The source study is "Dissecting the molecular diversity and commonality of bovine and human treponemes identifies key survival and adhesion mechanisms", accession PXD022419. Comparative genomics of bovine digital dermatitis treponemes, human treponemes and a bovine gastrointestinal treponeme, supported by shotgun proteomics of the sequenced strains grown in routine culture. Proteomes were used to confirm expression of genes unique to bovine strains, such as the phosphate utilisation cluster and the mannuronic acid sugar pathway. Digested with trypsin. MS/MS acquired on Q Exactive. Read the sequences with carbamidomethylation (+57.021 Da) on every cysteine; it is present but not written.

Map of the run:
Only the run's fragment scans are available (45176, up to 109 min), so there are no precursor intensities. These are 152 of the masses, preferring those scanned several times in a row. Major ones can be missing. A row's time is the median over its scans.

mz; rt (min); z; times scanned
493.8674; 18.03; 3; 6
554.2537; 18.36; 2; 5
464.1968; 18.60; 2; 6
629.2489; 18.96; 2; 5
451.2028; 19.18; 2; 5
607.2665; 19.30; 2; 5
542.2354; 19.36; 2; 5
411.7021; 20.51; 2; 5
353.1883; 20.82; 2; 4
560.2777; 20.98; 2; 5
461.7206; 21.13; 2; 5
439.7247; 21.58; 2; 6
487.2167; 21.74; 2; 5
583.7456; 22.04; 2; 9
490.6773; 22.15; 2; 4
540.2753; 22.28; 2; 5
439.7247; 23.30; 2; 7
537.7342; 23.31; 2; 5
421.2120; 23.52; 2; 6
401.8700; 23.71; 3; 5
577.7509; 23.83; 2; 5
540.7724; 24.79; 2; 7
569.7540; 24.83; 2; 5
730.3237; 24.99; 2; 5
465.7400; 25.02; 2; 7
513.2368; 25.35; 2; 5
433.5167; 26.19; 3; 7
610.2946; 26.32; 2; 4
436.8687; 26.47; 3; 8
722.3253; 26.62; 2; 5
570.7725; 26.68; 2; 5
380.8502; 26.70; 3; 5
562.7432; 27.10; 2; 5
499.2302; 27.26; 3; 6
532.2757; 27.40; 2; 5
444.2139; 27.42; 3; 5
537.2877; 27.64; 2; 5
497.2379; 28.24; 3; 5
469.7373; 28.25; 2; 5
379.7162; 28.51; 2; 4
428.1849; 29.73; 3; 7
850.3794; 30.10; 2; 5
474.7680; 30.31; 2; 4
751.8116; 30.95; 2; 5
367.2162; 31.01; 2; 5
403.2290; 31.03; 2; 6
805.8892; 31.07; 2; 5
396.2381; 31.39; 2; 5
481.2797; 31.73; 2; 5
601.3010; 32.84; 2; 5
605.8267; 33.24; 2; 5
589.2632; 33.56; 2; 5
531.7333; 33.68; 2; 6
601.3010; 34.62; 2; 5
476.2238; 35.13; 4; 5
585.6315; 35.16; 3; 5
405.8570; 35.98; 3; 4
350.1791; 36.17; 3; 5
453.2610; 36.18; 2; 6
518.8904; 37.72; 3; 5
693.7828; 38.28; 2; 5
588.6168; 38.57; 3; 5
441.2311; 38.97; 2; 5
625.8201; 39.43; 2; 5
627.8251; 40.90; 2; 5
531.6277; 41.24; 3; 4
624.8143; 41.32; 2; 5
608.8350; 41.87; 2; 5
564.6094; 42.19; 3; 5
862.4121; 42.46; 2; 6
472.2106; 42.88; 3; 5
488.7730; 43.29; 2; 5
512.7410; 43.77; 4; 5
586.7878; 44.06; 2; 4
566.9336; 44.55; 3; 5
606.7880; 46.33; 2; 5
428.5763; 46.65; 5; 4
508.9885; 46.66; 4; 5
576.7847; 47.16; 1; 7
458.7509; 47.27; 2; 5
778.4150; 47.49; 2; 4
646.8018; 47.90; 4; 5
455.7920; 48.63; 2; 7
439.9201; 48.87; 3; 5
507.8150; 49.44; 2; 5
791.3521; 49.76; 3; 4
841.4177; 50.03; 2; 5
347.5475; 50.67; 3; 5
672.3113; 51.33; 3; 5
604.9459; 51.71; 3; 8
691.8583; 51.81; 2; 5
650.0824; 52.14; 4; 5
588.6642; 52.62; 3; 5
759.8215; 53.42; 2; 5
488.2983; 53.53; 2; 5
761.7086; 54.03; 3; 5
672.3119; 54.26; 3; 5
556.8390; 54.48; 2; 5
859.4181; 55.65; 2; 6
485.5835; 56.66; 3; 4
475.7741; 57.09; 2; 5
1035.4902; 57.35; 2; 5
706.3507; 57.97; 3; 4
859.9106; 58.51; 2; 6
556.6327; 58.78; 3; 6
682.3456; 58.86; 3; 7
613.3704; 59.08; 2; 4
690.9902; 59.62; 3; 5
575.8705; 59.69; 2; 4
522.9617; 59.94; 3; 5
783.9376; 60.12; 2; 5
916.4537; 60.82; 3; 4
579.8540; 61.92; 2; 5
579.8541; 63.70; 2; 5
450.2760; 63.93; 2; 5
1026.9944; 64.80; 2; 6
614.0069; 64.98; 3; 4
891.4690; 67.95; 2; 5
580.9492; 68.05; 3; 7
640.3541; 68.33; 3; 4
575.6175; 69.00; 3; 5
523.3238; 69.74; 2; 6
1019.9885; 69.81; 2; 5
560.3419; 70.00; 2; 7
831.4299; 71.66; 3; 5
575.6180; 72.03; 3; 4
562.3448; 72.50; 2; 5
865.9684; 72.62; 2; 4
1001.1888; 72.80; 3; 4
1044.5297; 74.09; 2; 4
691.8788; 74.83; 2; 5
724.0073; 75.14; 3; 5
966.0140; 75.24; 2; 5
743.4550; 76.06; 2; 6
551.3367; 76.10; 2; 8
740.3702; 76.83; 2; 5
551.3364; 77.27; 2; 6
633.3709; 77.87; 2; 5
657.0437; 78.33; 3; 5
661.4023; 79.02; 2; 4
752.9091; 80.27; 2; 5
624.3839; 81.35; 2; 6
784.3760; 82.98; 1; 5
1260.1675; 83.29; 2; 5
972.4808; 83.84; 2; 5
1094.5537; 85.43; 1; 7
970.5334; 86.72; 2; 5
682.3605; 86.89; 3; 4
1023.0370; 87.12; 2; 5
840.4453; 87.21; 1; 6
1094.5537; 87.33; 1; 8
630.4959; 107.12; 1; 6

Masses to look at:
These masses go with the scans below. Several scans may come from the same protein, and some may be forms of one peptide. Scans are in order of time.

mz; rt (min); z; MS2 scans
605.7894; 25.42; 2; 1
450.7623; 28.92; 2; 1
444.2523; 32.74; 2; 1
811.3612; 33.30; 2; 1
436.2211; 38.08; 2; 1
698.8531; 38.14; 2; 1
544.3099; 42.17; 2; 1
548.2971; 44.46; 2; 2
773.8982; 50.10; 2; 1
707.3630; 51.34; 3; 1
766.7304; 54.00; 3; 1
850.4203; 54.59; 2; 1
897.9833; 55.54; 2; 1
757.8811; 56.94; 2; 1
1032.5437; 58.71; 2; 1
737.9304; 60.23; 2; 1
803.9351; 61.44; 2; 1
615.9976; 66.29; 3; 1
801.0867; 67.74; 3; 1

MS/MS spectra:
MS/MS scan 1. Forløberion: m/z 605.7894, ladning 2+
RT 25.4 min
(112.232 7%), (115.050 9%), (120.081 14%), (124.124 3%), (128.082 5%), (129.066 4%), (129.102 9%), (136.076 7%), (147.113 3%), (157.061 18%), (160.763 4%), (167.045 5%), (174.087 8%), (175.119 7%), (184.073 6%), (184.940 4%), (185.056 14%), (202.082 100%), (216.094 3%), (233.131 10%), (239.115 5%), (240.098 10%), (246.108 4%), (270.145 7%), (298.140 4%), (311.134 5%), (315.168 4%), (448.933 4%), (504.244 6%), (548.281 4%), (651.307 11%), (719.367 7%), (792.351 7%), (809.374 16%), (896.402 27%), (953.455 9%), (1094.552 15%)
Matched peaks:
202.082 → b2
896.402 → y8
809.374 → y7
185.056 → b2-NH3
120.081 → imm F
651.307 → y5
129.102 → y1-H2O
174.087 → a2
792.351 → y7-NH3
504.244 → y4
184.073 → b2-H2O
298.140 → b3-NH3
315.168 → b3
246.108 → internal SGT
147.113 → y1
Peptide: SNLSGTFNNEK (0.99)
From: ABC transporter ATP-binding protein/permease (TPE_1370, S5ZUK1, Treponema pedis)

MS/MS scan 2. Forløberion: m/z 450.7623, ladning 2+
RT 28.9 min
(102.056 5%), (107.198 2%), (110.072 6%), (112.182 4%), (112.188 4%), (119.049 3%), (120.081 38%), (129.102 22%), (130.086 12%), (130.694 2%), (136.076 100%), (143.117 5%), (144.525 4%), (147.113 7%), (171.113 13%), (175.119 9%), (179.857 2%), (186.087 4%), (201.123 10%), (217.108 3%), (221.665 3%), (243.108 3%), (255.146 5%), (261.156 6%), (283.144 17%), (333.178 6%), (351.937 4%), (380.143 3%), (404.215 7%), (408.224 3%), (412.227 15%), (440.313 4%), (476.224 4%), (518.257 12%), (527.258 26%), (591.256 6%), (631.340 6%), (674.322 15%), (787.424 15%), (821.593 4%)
Matched peaks:
129.102 → y1-H2O
787.424 → y8
171.113 → b2
130.086 → y1-NH3
518.257 → y5
404.215 → y4
147.113 → y1
333.178 → y3
631.340 → y6
102.056 → imm E
143.117 → a2
Peptide: IGVLNAGEK (0.99)
From: ABC transporter ATP-binding protein/permease (TPE_1370, S5ZUK1, Treponema pedis)

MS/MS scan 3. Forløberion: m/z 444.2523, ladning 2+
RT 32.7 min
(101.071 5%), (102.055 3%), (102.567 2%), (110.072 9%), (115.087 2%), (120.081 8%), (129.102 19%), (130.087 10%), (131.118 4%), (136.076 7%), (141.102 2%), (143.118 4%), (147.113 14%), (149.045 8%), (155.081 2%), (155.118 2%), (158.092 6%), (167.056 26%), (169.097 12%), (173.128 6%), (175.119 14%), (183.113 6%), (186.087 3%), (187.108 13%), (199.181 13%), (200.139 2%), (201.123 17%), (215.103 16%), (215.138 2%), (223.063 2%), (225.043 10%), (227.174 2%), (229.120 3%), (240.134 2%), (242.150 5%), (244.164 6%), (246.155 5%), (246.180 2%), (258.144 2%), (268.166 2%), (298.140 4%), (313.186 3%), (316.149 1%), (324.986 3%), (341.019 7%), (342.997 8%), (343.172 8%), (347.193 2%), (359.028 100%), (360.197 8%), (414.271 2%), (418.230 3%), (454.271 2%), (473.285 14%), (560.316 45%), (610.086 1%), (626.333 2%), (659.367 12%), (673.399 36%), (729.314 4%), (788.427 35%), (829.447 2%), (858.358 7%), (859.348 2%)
Matched peaks:
560.316 → y5
673.399 → y6
788.427 → y7
215.103 → b2
175.119 → y1
473.285 → y4
187.108 → a2
343.172 → y3-NH3
360.197 → y3
158.092 → y1-NH3
246.155 → y2
298.140 → internal DLS-H2O
316.149 → internal DLS
Peptide: VDLSINAR (0.99)
From: M23ase beta-sheet core domain-containing protein (TPE_2220, S6A8Z6, Treponema pedis)

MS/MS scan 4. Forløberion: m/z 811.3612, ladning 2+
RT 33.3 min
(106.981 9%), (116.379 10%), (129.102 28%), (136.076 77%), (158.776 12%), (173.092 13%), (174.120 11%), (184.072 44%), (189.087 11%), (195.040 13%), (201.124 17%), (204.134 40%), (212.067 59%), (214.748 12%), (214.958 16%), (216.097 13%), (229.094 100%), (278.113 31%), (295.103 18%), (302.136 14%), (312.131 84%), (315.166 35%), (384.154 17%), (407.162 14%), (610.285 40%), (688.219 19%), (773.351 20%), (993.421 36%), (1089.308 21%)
Matched peaks:
229.094 → b2
312.131 → b3-H2O
136.076 → imm Y
212.067 → b2-NH3
610.285 → y5
204.134 → y2
993.421 → y8
315.166 → y3-H2O
278.113 → internal YN
129.102 → y1-H2O
773.351 → y6
384.154 → b4-NH3
302.136 → internal TAE
216.097 → internal NT
173.092 → internal TA
Peptide: NNTAEVGYYNYEGK (0.90)
From: Methyl-accepting chemotaxis protein (TPE_2184, S6A1G6, Treponema pedis)

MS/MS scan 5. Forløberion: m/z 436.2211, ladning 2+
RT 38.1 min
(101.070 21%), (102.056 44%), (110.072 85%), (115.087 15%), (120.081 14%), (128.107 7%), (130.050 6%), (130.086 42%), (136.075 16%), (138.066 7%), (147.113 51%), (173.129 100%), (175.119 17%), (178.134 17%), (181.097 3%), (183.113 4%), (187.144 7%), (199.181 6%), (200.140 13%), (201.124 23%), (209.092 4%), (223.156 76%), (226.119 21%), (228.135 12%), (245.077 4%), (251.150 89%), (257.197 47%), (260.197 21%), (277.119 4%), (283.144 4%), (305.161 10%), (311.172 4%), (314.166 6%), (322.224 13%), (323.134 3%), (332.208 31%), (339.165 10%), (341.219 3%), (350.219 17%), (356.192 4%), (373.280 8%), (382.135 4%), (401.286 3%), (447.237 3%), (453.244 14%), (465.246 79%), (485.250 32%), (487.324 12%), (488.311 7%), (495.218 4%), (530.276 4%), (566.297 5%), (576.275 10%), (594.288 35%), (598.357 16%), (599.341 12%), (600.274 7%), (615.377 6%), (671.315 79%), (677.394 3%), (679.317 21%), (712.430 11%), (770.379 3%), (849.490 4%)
Matched peaks:
173.129 → a2
671.315 → y5
485.250 → y3
201.124 → b2
175.119 → y1
136.075 → imm Y
120.081 → imm F
305.161 → y2-NH3
600.274 → y4
183.113 → b2-H2O
770.379 → y6
Peptide: TVADYFR (0.99)
From: Chromosomal replication initiator protein DnaA (dnaA, S6A7Q6, Treponema pedis)
Further peaks fit a co-eluting peptide: HLVDEPQNLIK [z=3] - y1 147.113, b2 251.150, y2 260.197, b3 350.219, y3 373.280, b4 465.246, y4 487.324, b5 594.288, y6 712.430

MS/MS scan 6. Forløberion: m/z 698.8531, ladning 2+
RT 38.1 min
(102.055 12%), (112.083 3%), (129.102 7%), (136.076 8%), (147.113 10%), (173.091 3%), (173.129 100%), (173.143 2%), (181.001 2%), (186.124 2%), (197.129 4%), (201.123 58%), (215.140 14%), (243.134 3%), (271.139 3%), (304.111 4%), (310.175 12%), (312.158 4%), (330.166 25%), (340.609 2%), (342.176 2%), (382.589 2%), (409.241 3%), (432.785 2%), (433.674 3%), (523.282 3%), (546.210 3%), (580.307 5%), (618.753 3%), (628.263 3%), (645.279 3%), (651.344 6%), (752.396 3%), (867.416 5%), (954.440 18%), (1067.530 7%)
Matched peaks:
173.129 → a2
201.123 → b2
330.166 → b3
954.440 → y9
215.140 → internal LE-CO
310.175 → y2
102.055 → imm E
147.113 → y1
136.076 → imm Y
129.102 → y1-H2O
1067.530 → y10
651.344 → y6
580.307 → y5
867.416 → y8
312.158 → b3-H2O
304.111 → internal SDT
752.396 → y7
173.091 → internal TA
523.282 → y4
243.134 → internal LE
409.241 → y3
271.139 → internal GNV
342.176 → internal AGNV
Peptide: SLEISDTAGNVYK (0.99)
From: Methyl-accepting chemotaxis protein (TPE_2184, S6A1G6, Treponema pedis)

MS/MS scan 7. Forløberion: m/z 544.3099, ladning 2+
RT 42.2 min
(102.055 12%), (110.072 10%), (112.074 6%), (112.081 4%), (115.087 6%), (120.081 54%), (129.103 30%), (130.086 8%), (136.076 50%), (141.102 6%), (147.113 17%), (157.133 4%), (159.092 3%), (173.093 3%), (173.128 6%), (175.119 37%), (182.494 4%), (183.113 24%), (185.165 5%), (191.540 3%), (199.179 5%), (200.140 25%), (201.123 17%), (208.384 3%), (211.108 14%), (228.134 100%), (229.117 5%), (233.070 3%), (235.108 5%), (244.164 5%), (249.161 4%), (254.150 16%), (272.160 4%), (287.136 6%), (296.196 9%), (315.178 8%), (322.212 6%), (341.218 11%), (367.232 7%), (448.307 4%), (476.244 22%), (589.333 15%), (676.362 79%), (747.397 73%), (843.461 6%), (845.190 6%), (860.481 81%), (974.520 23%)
Matched peaks:
228.134 → b2
860.481 → y8
676.362 → y6
747.397 → y7
175.119 → y1
200.140 → a2
183.113 → internal SI-H2O
974.520 → y9
476.244 → y4
201.123 → internal SI
254.150 → internal LAS-H2O
589.333 → y5
211.108 → b2-NH3
102.055 → imm E
341.218 → b3
173.128 → internal SI-CO
287.136 → y2-NH3
843.461 → y8-NH3
272.160 → internal LAS
173.093 → internal AT
Peptide: INLASIATER (0.99)
From: ABC transporter ATP-binding protein/permease (TPE_1024, S5ZTQ4, Treponema pedis)

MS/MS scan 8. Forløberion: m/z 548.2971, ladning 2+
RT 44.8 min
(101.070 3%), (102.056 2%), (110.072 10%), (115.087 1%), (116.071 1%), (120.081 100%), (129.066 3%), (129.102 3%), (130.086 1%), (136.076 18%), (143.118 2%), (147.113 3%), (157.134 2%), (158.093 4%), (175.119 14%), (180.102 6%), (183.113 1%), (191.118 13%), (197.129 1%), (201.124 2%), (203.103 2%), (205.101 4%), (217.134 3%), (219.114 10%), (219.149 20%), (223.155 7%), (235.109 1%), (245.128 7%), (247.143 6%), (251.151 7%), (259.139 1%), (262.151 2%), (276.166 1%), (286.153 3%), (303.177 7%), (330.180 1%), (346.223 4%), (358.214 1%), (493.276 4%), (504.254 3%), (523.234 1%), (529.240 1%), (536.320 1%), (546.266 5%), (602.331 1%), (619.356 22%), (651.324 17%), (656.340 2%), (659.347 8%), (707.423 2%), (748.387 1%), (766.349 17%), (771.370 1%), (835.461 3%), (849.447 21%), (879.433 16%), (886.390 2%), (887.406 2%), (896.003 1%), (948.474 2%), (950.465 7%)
Matched peaks:
120.081 → imm F
619.356 → y5
849.447 → y7
219.149 → a2
175.119 → y1
245.128 → y2-NH3
247.143 → b2
158.093 → y1-NH3
201.124 → internal VT
102.056 → imm E
262.151 → y2
602.331 → y5-NH3
358.214 → y3-NH3
183.113 → internal VT-H2O
330.180 → b3-H2O
Peptide: FVTEPFISR (0.99)
From: Methyl-accepting chemotaxis protein (TPE_2184, S6A1G6, Treponema pedis)
Further peaks fit a co-eluting peptide: HLLEYDDVLNEQR [z=3] - b2 251.151, y2 303.177, b4 493.276, y4 546.266, b5 656.340, y5 659.347, b6 771.370, b7 886.390

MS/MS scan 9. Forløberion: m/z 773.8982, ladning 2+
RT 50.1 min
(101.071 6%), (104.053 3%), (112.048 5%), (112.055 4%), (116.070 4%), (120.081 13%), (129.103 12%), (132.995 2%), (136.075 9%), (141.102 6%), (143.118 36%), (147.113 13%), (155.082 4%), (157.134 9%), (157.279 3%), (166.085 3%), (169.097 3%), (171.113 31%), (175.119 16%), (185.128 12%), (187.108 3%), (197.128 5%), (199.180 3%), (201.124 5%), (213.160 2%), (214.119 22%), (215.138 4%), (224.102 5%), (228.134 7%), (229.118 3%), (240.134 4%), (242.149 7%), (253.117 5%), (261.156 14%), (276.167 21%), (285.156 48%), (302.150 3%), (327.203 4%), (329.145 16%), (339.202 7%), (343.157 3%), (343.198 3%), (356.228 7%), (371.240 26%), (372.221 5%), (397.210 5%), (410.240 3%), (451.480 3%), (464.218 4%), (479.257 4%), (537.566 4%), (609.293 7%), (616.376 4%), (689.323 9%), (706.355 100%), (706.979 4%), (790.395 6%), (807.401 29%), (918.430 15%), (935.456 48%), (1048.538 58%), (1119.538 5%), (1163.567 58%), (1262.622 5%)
Matched peaks:
706.355 → y6
1163.567 → y10
1048.538 → y9
935.456 → y8
285.156 → b3
143.118 → a2
171.113 → b2
807.401 → y7
214.119 → internal NV
276.167 → y2
175.119 → y1
329.145 → internal NVD
918.430 → y8-NH3
120.081 → imm F
689.323 → y6-NH3
228.134 → internal LN
242.149 → internal LQ
609.293 → y5
101.071 → imm Q
1262.622 → y11
201.124 → internal DL-CO
155.082 → internal PG
327.203 → internal LNV
343.198 → internal LQT
302.150 → internal PGF
229.118 → internal DL
Peptide: GLNVDLQTPGFETR (0.99)
From: Chromosomal replication initiator protein DnaA (dnaA, S6A7Q6, Treponema pedis)

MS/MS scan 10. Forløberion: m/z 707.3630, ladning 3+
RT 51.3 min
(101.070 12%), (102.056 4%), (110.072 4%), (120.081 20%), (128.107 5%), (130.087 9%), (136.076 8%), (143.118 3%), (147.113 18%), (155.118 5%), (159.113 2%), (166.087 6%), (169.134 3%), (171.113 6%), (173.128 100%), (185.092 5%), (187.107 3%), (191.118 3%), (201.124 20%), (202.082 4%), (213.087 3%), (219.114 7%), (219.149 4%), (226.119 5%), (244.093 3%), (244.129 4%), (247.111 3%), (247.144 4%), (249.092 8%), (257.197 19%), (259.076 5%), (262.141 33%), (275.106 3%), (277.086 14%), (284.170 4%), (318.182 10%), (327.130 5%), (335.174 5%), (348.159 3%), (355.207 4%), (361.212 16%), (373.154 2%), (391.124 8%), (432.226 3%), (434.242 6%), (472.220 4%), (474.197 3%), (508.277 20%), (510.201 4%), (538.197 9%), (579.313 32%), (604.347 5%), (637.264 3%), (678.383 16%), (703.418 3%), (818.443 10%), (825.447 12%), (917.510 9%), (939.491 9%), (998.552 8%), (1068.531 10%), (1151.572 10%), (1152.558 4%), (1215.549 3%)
Matched peaks:
147.113 → y1
130.087 → y1-NH3
136.076 → imm Y
998.552 → y10
171.113 → b2
604.347 → y12-NH3(2+)
284.170 → y2
102.056 → imm E
355.207 → y3
110.072 → imm H
143.118 → a2
Peptide: IGETGDCYIIGLTGTTIAHK (0.90)
From: Methyl-accepting chemotaxis protein (TPE_2184, S6A1G6, Treponema pedis)
Further peaks fit a co-eluting peptide: TVM[Oxidation]ENFVAFVDK [z=2] - b2 201.124, y2 262.141, b3 348.159, y4 508.277, y5 579.313, y6 678.383, y7 825.447, y8 939.491, y9 1068.531

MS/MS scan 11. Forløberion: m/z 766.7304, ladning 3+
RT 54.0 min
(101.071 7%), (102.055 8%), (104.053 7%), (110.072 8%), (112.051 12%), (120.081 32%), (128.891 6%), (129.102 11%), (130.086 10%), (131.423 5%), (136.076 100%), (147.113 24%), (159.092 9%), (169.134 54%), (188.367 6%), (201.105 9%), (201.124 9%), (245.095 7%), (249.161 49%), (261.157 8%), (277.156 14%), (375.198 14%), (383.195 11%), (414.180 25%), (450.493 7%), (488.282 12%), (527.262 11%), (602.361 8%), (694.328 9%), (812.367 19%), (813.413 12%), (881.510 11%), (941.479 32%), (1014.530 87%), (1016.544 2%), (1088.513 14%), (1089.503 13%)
Matched peaks:
136.076 → imm Y
1014.530 → y10
249.161 → a2
941.479 → b9
414.180 → internal PMAN
147.113 → y1
1088.513 → b10
277.156 → b2
375.198 → y4
813.413 → b8
488.282 → y5
527.262 → internal PMANI
129.102 → y1-H2O
130.086 → y1-NH3
110.072 → imm H
261.157 → y3
245.095 → internal M[Oxidation]P
104.053 → imm M
101.071 → imm Q
Peptide: YLGGAHTLQM[Oxidation]PVPMANIINGGK (0.90)
From: Enolase (eno, A0AA87NK67, Treponema medium)

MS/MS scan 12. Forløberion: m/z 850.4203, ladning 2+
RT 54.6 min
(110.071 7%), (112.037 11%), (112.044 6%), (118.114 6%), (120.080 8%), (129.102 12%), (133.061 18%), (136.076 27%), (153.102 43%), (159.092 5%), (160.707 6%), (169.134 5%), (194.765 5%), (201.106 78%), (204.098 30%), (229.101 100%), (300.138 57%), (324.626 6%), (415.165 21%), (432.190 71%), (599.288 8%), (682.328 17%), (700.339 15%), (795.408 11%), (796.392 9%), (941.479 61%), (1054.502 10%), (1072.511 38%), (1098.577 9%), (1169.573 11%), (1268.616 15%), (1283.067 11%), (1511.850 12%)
Matched peaks:
229.101 → internal MP
201.106 → internal MP-CO
432.190 → y4
941.479 → b9
300.138 → internal PMA
1072.511 → b10
204.098 → y2
136.076 → imm Y
415.165 → y4-NH3
133.061 → y1
682.328 → b7-H2O
700.339 → b7
1169.573 → b11
795.408 → b8-H2O
1054.502 → b10-H2O
599.288 → b6
110.071 → imm H
Peptide: YLGGAHTLQMPVPMAN (0.99)
From: Enolase (eno, A0AA87NK67, Treponema medium)

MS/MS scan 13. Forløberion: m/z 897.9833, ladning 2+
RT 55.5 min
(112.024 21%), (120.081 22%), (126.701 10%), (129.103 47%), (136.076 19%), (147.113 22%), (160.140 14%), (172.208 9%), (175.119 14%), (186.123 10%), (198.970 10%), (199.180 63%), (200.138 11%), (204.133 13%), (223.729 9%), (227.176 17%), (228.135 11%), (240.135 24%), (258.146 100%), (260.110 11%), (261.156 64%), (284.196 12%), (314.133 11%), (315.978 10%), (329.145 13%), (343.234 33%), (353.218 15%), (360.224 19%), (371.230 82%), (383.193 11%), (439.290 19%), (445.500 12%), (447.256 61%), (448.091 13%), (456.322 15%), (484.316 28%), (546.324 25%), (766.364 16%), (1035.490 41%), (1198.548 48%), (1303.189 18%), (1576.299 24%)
Matched peaks:
258.146 → internal LSG
371.230 → b4
261.156 → y3
199.180 → a2
447.256 → y5
1198.548 → y12
129.103 → y1-H2O
1035.490 → y11
343.234 → a4
484.316 → b5
546.324 → y6
240.135 → internal LSG-H2O
147.113 → y1
360.224 → y4
136.076 → imm Y
227.176 → b2
353.218 → b4-H2O
204.133 → y2
284.196 → internal GLL
186.123 → y2-H2O
Peptide: ILSGLLYSDTADVSVGGK (0.99)
From: ABC transporter ATP-binding protein/permease (TPE_1370, S5ZUK1, Treponema pedis)

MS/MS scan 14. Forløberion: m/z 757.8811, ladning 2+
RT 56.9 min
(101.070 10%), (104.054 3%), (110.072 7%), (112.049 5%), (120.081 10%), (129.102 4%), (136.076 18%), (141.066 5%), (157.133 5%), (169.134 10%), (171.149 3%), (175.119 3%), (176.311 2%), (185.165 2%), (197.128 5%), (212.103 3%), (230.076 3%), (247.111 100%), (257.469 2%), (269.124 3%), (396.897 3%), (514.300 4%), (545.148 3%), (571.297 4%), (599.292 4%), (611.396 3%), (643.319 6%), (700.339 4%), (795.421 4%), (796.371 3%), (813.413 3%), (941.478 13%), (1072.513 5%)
Against scan 12, this peptide measures about 185.08 Da lighter. Shared peaks include scan 12's b6, b7, b9 and b10. Shifted by that mass: scan 12's y4 to 247.111 (y2 here).
Matched peaks:
247.111 → y2
136.076 → imm Y
941.478 → b9
101.070 → imm Q
169.134 → internal PV-CO
110.072 → imm H
1072.513 → b10
197.128 → internal PV
700.339 → b7
795.421 → b8-H2O
571.297 → a6
599.292 → b6
813.413 → b8
104.054 → imm M
Peptide: YLGGAHTLQMPVPM (0.85); else something else (0.15)
From: Enolase (eno, A0AA87NK67, Treponema medium)

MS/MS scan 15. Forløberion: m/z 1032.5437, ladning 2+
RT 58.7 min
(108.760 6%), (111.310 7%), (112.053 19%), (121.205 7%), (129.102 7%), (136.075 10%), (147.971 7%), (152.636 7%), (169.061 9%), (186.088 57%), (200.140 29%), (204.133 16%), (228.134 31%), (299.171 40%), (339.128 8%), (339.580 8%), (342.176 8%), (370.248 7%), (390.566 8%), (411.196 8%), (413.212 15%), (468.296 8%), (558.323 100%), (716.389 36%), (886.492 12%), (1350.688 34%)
Matched peaks:
558.323 → y6
186.088 → b2
299.171 → b3
716.389 → y8
1350.688 → y14
228.134 → internal NL
200.140 → internal NL-CO
204.133 → y2
413.212 → b4
886.492 → y10
136.075 → imm Y
169.061 → b2-NH3
342.176 → internal NLN
129.102 → y1-H2O
Peptide: ANLNISTPGFYGISAPSGLGK (0.90)
From: ABC transporter ATP-binding protein/permease (TPE_1370, S5ZUK1, Treponema pedis)

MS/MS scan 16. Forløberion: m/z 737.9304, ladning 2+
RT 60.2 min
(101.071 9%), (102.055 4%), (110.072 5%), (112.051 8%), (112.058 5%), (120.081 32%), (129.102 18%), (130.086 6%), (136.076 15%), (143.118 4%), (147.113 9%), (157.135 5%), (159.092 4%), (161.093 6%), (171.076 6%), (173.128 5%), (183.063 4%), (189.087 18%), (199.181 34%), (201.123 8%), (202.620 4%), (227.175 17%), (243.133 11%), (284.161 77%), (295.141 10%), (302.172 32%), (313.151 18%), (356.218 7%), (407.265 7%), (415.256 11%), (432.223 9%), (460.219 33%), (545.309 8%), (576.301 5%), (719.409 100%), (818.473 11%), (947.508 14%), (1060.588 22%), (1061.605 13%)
Matched peaks:
719.409 → y6
284.161 → b3-H2O
199.181 → internal II-CO
460.219 → internal PSQF
302.172 → b3
120.081 → imm F
1060.588 → y9
129.102 → y1-H2O
313.151 → internal PSQ
189.087 → b2
227.175 → internal II
947.508 → y8
415.256 → b4
818.473 → y7
243.133 → internal IE
295.141 → internal PSQ-H2O
101.071 → imm Q
147.113 → y1
201.123 → internal SI
356.218 → internal IIE
407.265 → y3
130.086 → y1-NH3
171.076 → b2-H2O
161.093 → a2
173.128 → internal SI-CO
102.055 → imm E
Peptide: TSIIIEVPSQFIK (0.99)
From: Chromosomal replication initiator protein DnaA (dnaA, S6A7Q6, Treponema pedis)

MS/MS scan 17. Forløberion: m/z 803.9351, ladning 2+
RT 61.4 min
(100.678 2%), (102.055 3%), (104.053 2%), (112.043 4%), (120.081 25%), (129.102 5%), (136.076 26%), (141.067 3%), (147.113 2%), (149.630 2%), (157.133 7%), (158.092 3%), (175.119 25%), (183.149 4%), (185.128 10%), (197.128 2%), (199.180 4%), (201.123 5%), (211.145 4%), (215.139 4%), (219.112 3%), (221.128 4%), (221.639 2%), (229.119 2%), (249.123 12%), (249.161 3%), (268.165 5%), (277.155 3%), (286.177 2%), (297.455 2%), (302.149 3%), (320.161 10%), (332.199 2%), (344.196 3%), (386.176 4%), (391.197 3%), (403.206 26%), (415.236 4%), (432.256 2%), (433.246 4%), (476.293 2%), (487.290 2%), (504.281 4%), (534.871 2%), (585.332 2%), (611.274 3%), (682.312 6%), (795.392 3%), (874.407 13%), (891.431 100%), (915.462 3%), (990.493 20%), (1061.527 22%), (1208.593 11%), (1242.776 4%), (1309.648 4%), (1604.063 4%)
Matched peaks:
891.431 → y7
136.076 → imm Y
403.206 → y3
120.081 → imm F
175.119 → y1
1061.527 → y9
990.493 → y8
874.407 → y7-NH3
249.123 → internal TF
1208.593 → y10
185.128 → b2
320.161 → internal TFA
157.133 → a2
268.165 → internal AVP
183.149 → internal PI-CO
415.236 → internal FAVP
433.246 → internal AITF
221.128 → internal TF-CO
211.145 → internal PI
215.139 → internal IT
1309.648 → y11
386.176 → y3-NH3
277.155 → internal IY
302.149 → internal TFA-H2O
219.112 → internal FA
249.161 → internal IY-CO
158.092 → y1-NH3
286.177 → internal AIT
197.128 → internal VP
Peptide: LAITFAVPIYDNNR (0.99)
From: Methyl-accepting chemotaxis protein (TPE_2184, S6A1G6, Treponema pedis)

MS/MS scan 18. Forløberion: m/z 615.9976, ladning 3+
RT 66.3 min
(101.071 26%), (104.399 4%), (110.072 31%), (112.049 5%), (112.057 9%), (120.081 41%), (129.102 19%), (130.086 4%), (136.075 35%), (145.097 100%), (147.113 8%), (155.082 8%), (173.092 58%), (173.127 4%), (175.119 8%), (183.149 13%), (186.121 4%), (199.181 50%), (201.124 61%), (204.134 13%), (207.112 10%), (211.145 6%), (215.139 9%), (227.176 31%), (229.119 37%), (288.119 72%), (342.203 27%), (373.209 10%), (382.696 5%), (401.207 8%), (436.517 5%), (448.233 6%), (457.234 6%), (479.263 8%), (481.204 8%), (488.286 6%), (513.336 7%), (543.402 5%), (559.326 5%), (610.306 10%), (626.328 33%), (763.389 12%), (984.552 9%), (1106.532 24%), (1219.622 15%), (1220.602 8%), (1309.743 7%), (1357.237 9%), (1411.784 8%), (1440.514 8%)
Matched peaks:
145.097 → a2
288.119 → b3
201.124 → internal DI-CO
173.092 → b2
199.181 → internal IL-CO
120.081 → imm F
229.119 → internal DI
626.328 → y5
227.176 → internal IL
110.072 → imm H
342.203 → internal DIL
101.071 → imm Q
1106.532 → y9
129.102 → y1-H2O
1219.622 → y10
204.134 → y2
763.389 → y6
610.306 → y10(2+)
373.209 → a4
479.263 → y4
481.204 → internal DDIH
155.082 → b2-H2O
147.113 → y1
401.207 → b4
130.086 → y1-NH3
Peptide: TADILLIDDIHFFQGK (0.99)
From: Chromosomal replication initiator protein DnaA (dnaA, S6A7Q6, Treponema pedis)

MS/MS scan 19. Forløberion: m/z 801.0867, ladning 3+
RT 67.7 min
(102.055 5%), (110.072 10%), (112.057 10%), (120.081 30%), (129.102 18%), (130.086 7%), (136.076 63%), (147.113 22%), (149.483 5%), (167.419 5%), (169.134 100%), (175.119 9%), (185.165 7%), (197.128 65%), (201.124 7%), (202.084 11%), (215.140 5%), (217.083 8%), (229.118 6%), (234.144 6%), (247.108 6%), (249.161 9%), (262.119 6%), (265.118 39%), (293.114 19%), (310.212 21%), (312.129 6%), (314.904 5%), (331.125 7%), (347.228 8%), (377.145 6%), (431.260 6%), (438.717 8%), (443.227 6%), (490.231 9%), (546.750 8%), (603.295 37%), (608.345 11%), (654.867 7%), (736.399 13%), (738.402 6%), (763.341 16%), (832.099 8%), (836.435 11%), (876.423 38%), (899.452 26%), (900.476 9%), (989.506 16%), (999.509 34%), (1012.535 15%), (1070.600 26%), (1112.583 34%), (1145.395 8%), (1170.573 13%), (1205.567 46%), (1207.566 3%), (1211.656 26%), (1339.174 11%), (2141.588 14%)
Matched peaks:
136.076 → imm Y
1205.567 → b11
876.423 → b8
603.295 → b11(2+)
120.081 → imm F
899.452 → y7
147.113 → y1
129.102 → y1-H2O
989.506 → b9
1012.535 → y8
736.399 → y6
110.072 → imm H
438.717 → b8(2+)
130.086 → y1-NH3
443.227 → internal NNTI
102.055 → imm E
Peptide: LPLHGNDEITDLALYFNNTIK (0.90)
From: Methyl-accepting chemotaxis protein (TPE_2184, S6A1G6, Treponema pedis)

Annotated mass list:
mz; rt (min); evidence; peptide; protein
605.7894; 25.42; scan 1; SNLSGTFNNEK; ABC transporter ATP-binding protein/permease (S5ZUK1)
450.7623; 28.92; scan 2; IGVLNAGEK; ABC transporter ATP-binding protein/permease (S5ZUK1)
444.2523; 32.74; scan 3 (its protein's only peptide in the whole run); VDLSINAR; M23ase beta-sheet core domain-containing protein (S6A8Z6) (rests on one peptide)
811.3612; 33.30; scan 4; NNTAEVGYYNYEGK; Methyl-accepting chemotaxis protein (S6A1G6)
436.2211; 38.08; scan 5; TVADYFR; dnaA
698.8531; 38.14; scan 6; SLEISDTAGNVYK; Methyl-accepting chemotaxis protein (S6A1G6)
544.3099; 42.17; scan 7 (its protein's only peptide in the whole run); INLASIATER; ABC transporter ATP-binding protein/permease (S5ZTQ4) (rests on one peptide)
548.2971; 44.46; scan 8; FVTEPFISR; Methyl-accepting chemotaxis protein (S6A1G6)
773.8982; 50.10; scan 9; GLNVDLQTPGFETR; dnaA
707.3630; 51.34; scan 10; IGETGDCYIIGLTGTTIAHK; Methyl-accepting chemotaxis protein (S6A1G6)
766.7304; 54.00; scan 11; YLGGAHTLQM[Oxidation]PVPMANIINGGK; eno
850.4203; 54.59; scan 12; YLGGAHTLQMPVPMAN; eno
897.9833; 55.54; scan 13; ILSGLLYSDTADVSVGGK; ABC transporter ATP-binding protein/permease (S5ZUK1)
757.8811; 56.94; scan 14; YLGGAHTLQMPVPM; eno
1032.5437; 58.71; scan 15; ANLNISTPGFYGISAPSGLGK; ABC transporter ATP-binding protein/permease (S5ZUK1)
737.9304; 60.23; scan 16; TSIIIEVPSQFIK; dnaA
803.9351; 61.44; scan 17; LAITFAVPIYDNNR; Methyl-accepting chemotaxis protein (S6A1G6)
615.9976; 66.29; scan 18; TADILLIDDIHFFQGK; dnaA
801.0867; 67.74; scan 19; LPLHGNDEITDLALYFNNTIK; Methyl-accepting chemotaxis protein (S6A1G6)

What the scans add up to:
- Scans 1, 2, 13 and 15: 4 peptides of ABC transporter ATP-binding protein/permease (TPE_1370, S5ZUK1, Treponema pedis). These scans cover residues 96-106, 289-297, 342-362 and 368-385 of its 528 residues.
- Scans 4, 6, 8, 10, 17 and 19: 6 peptides of Methyl-accepting chemotaxis protein (TPE_2184, S6A1G6, Treponema pedis). These scans cover residues 103-115, 138-146, 151-164, 188-207, 241-254 and 337-357 of its 606 residues.
- Scans 5, 9, 16 and 18: 4 peptides of Chromosomal replication initiator protein DnaA (dnaA, S6A7Q6, Treponema pedis). These scans cover residues 41-53, 218-233, 279-292 and 373-379 of its 462 residues.
- Scans 11, 12 and 14: 3 peptides of Enolase (eno, A0AA87NK67, Treponema medium). These scans cover residues 133-154 of its 432 residues.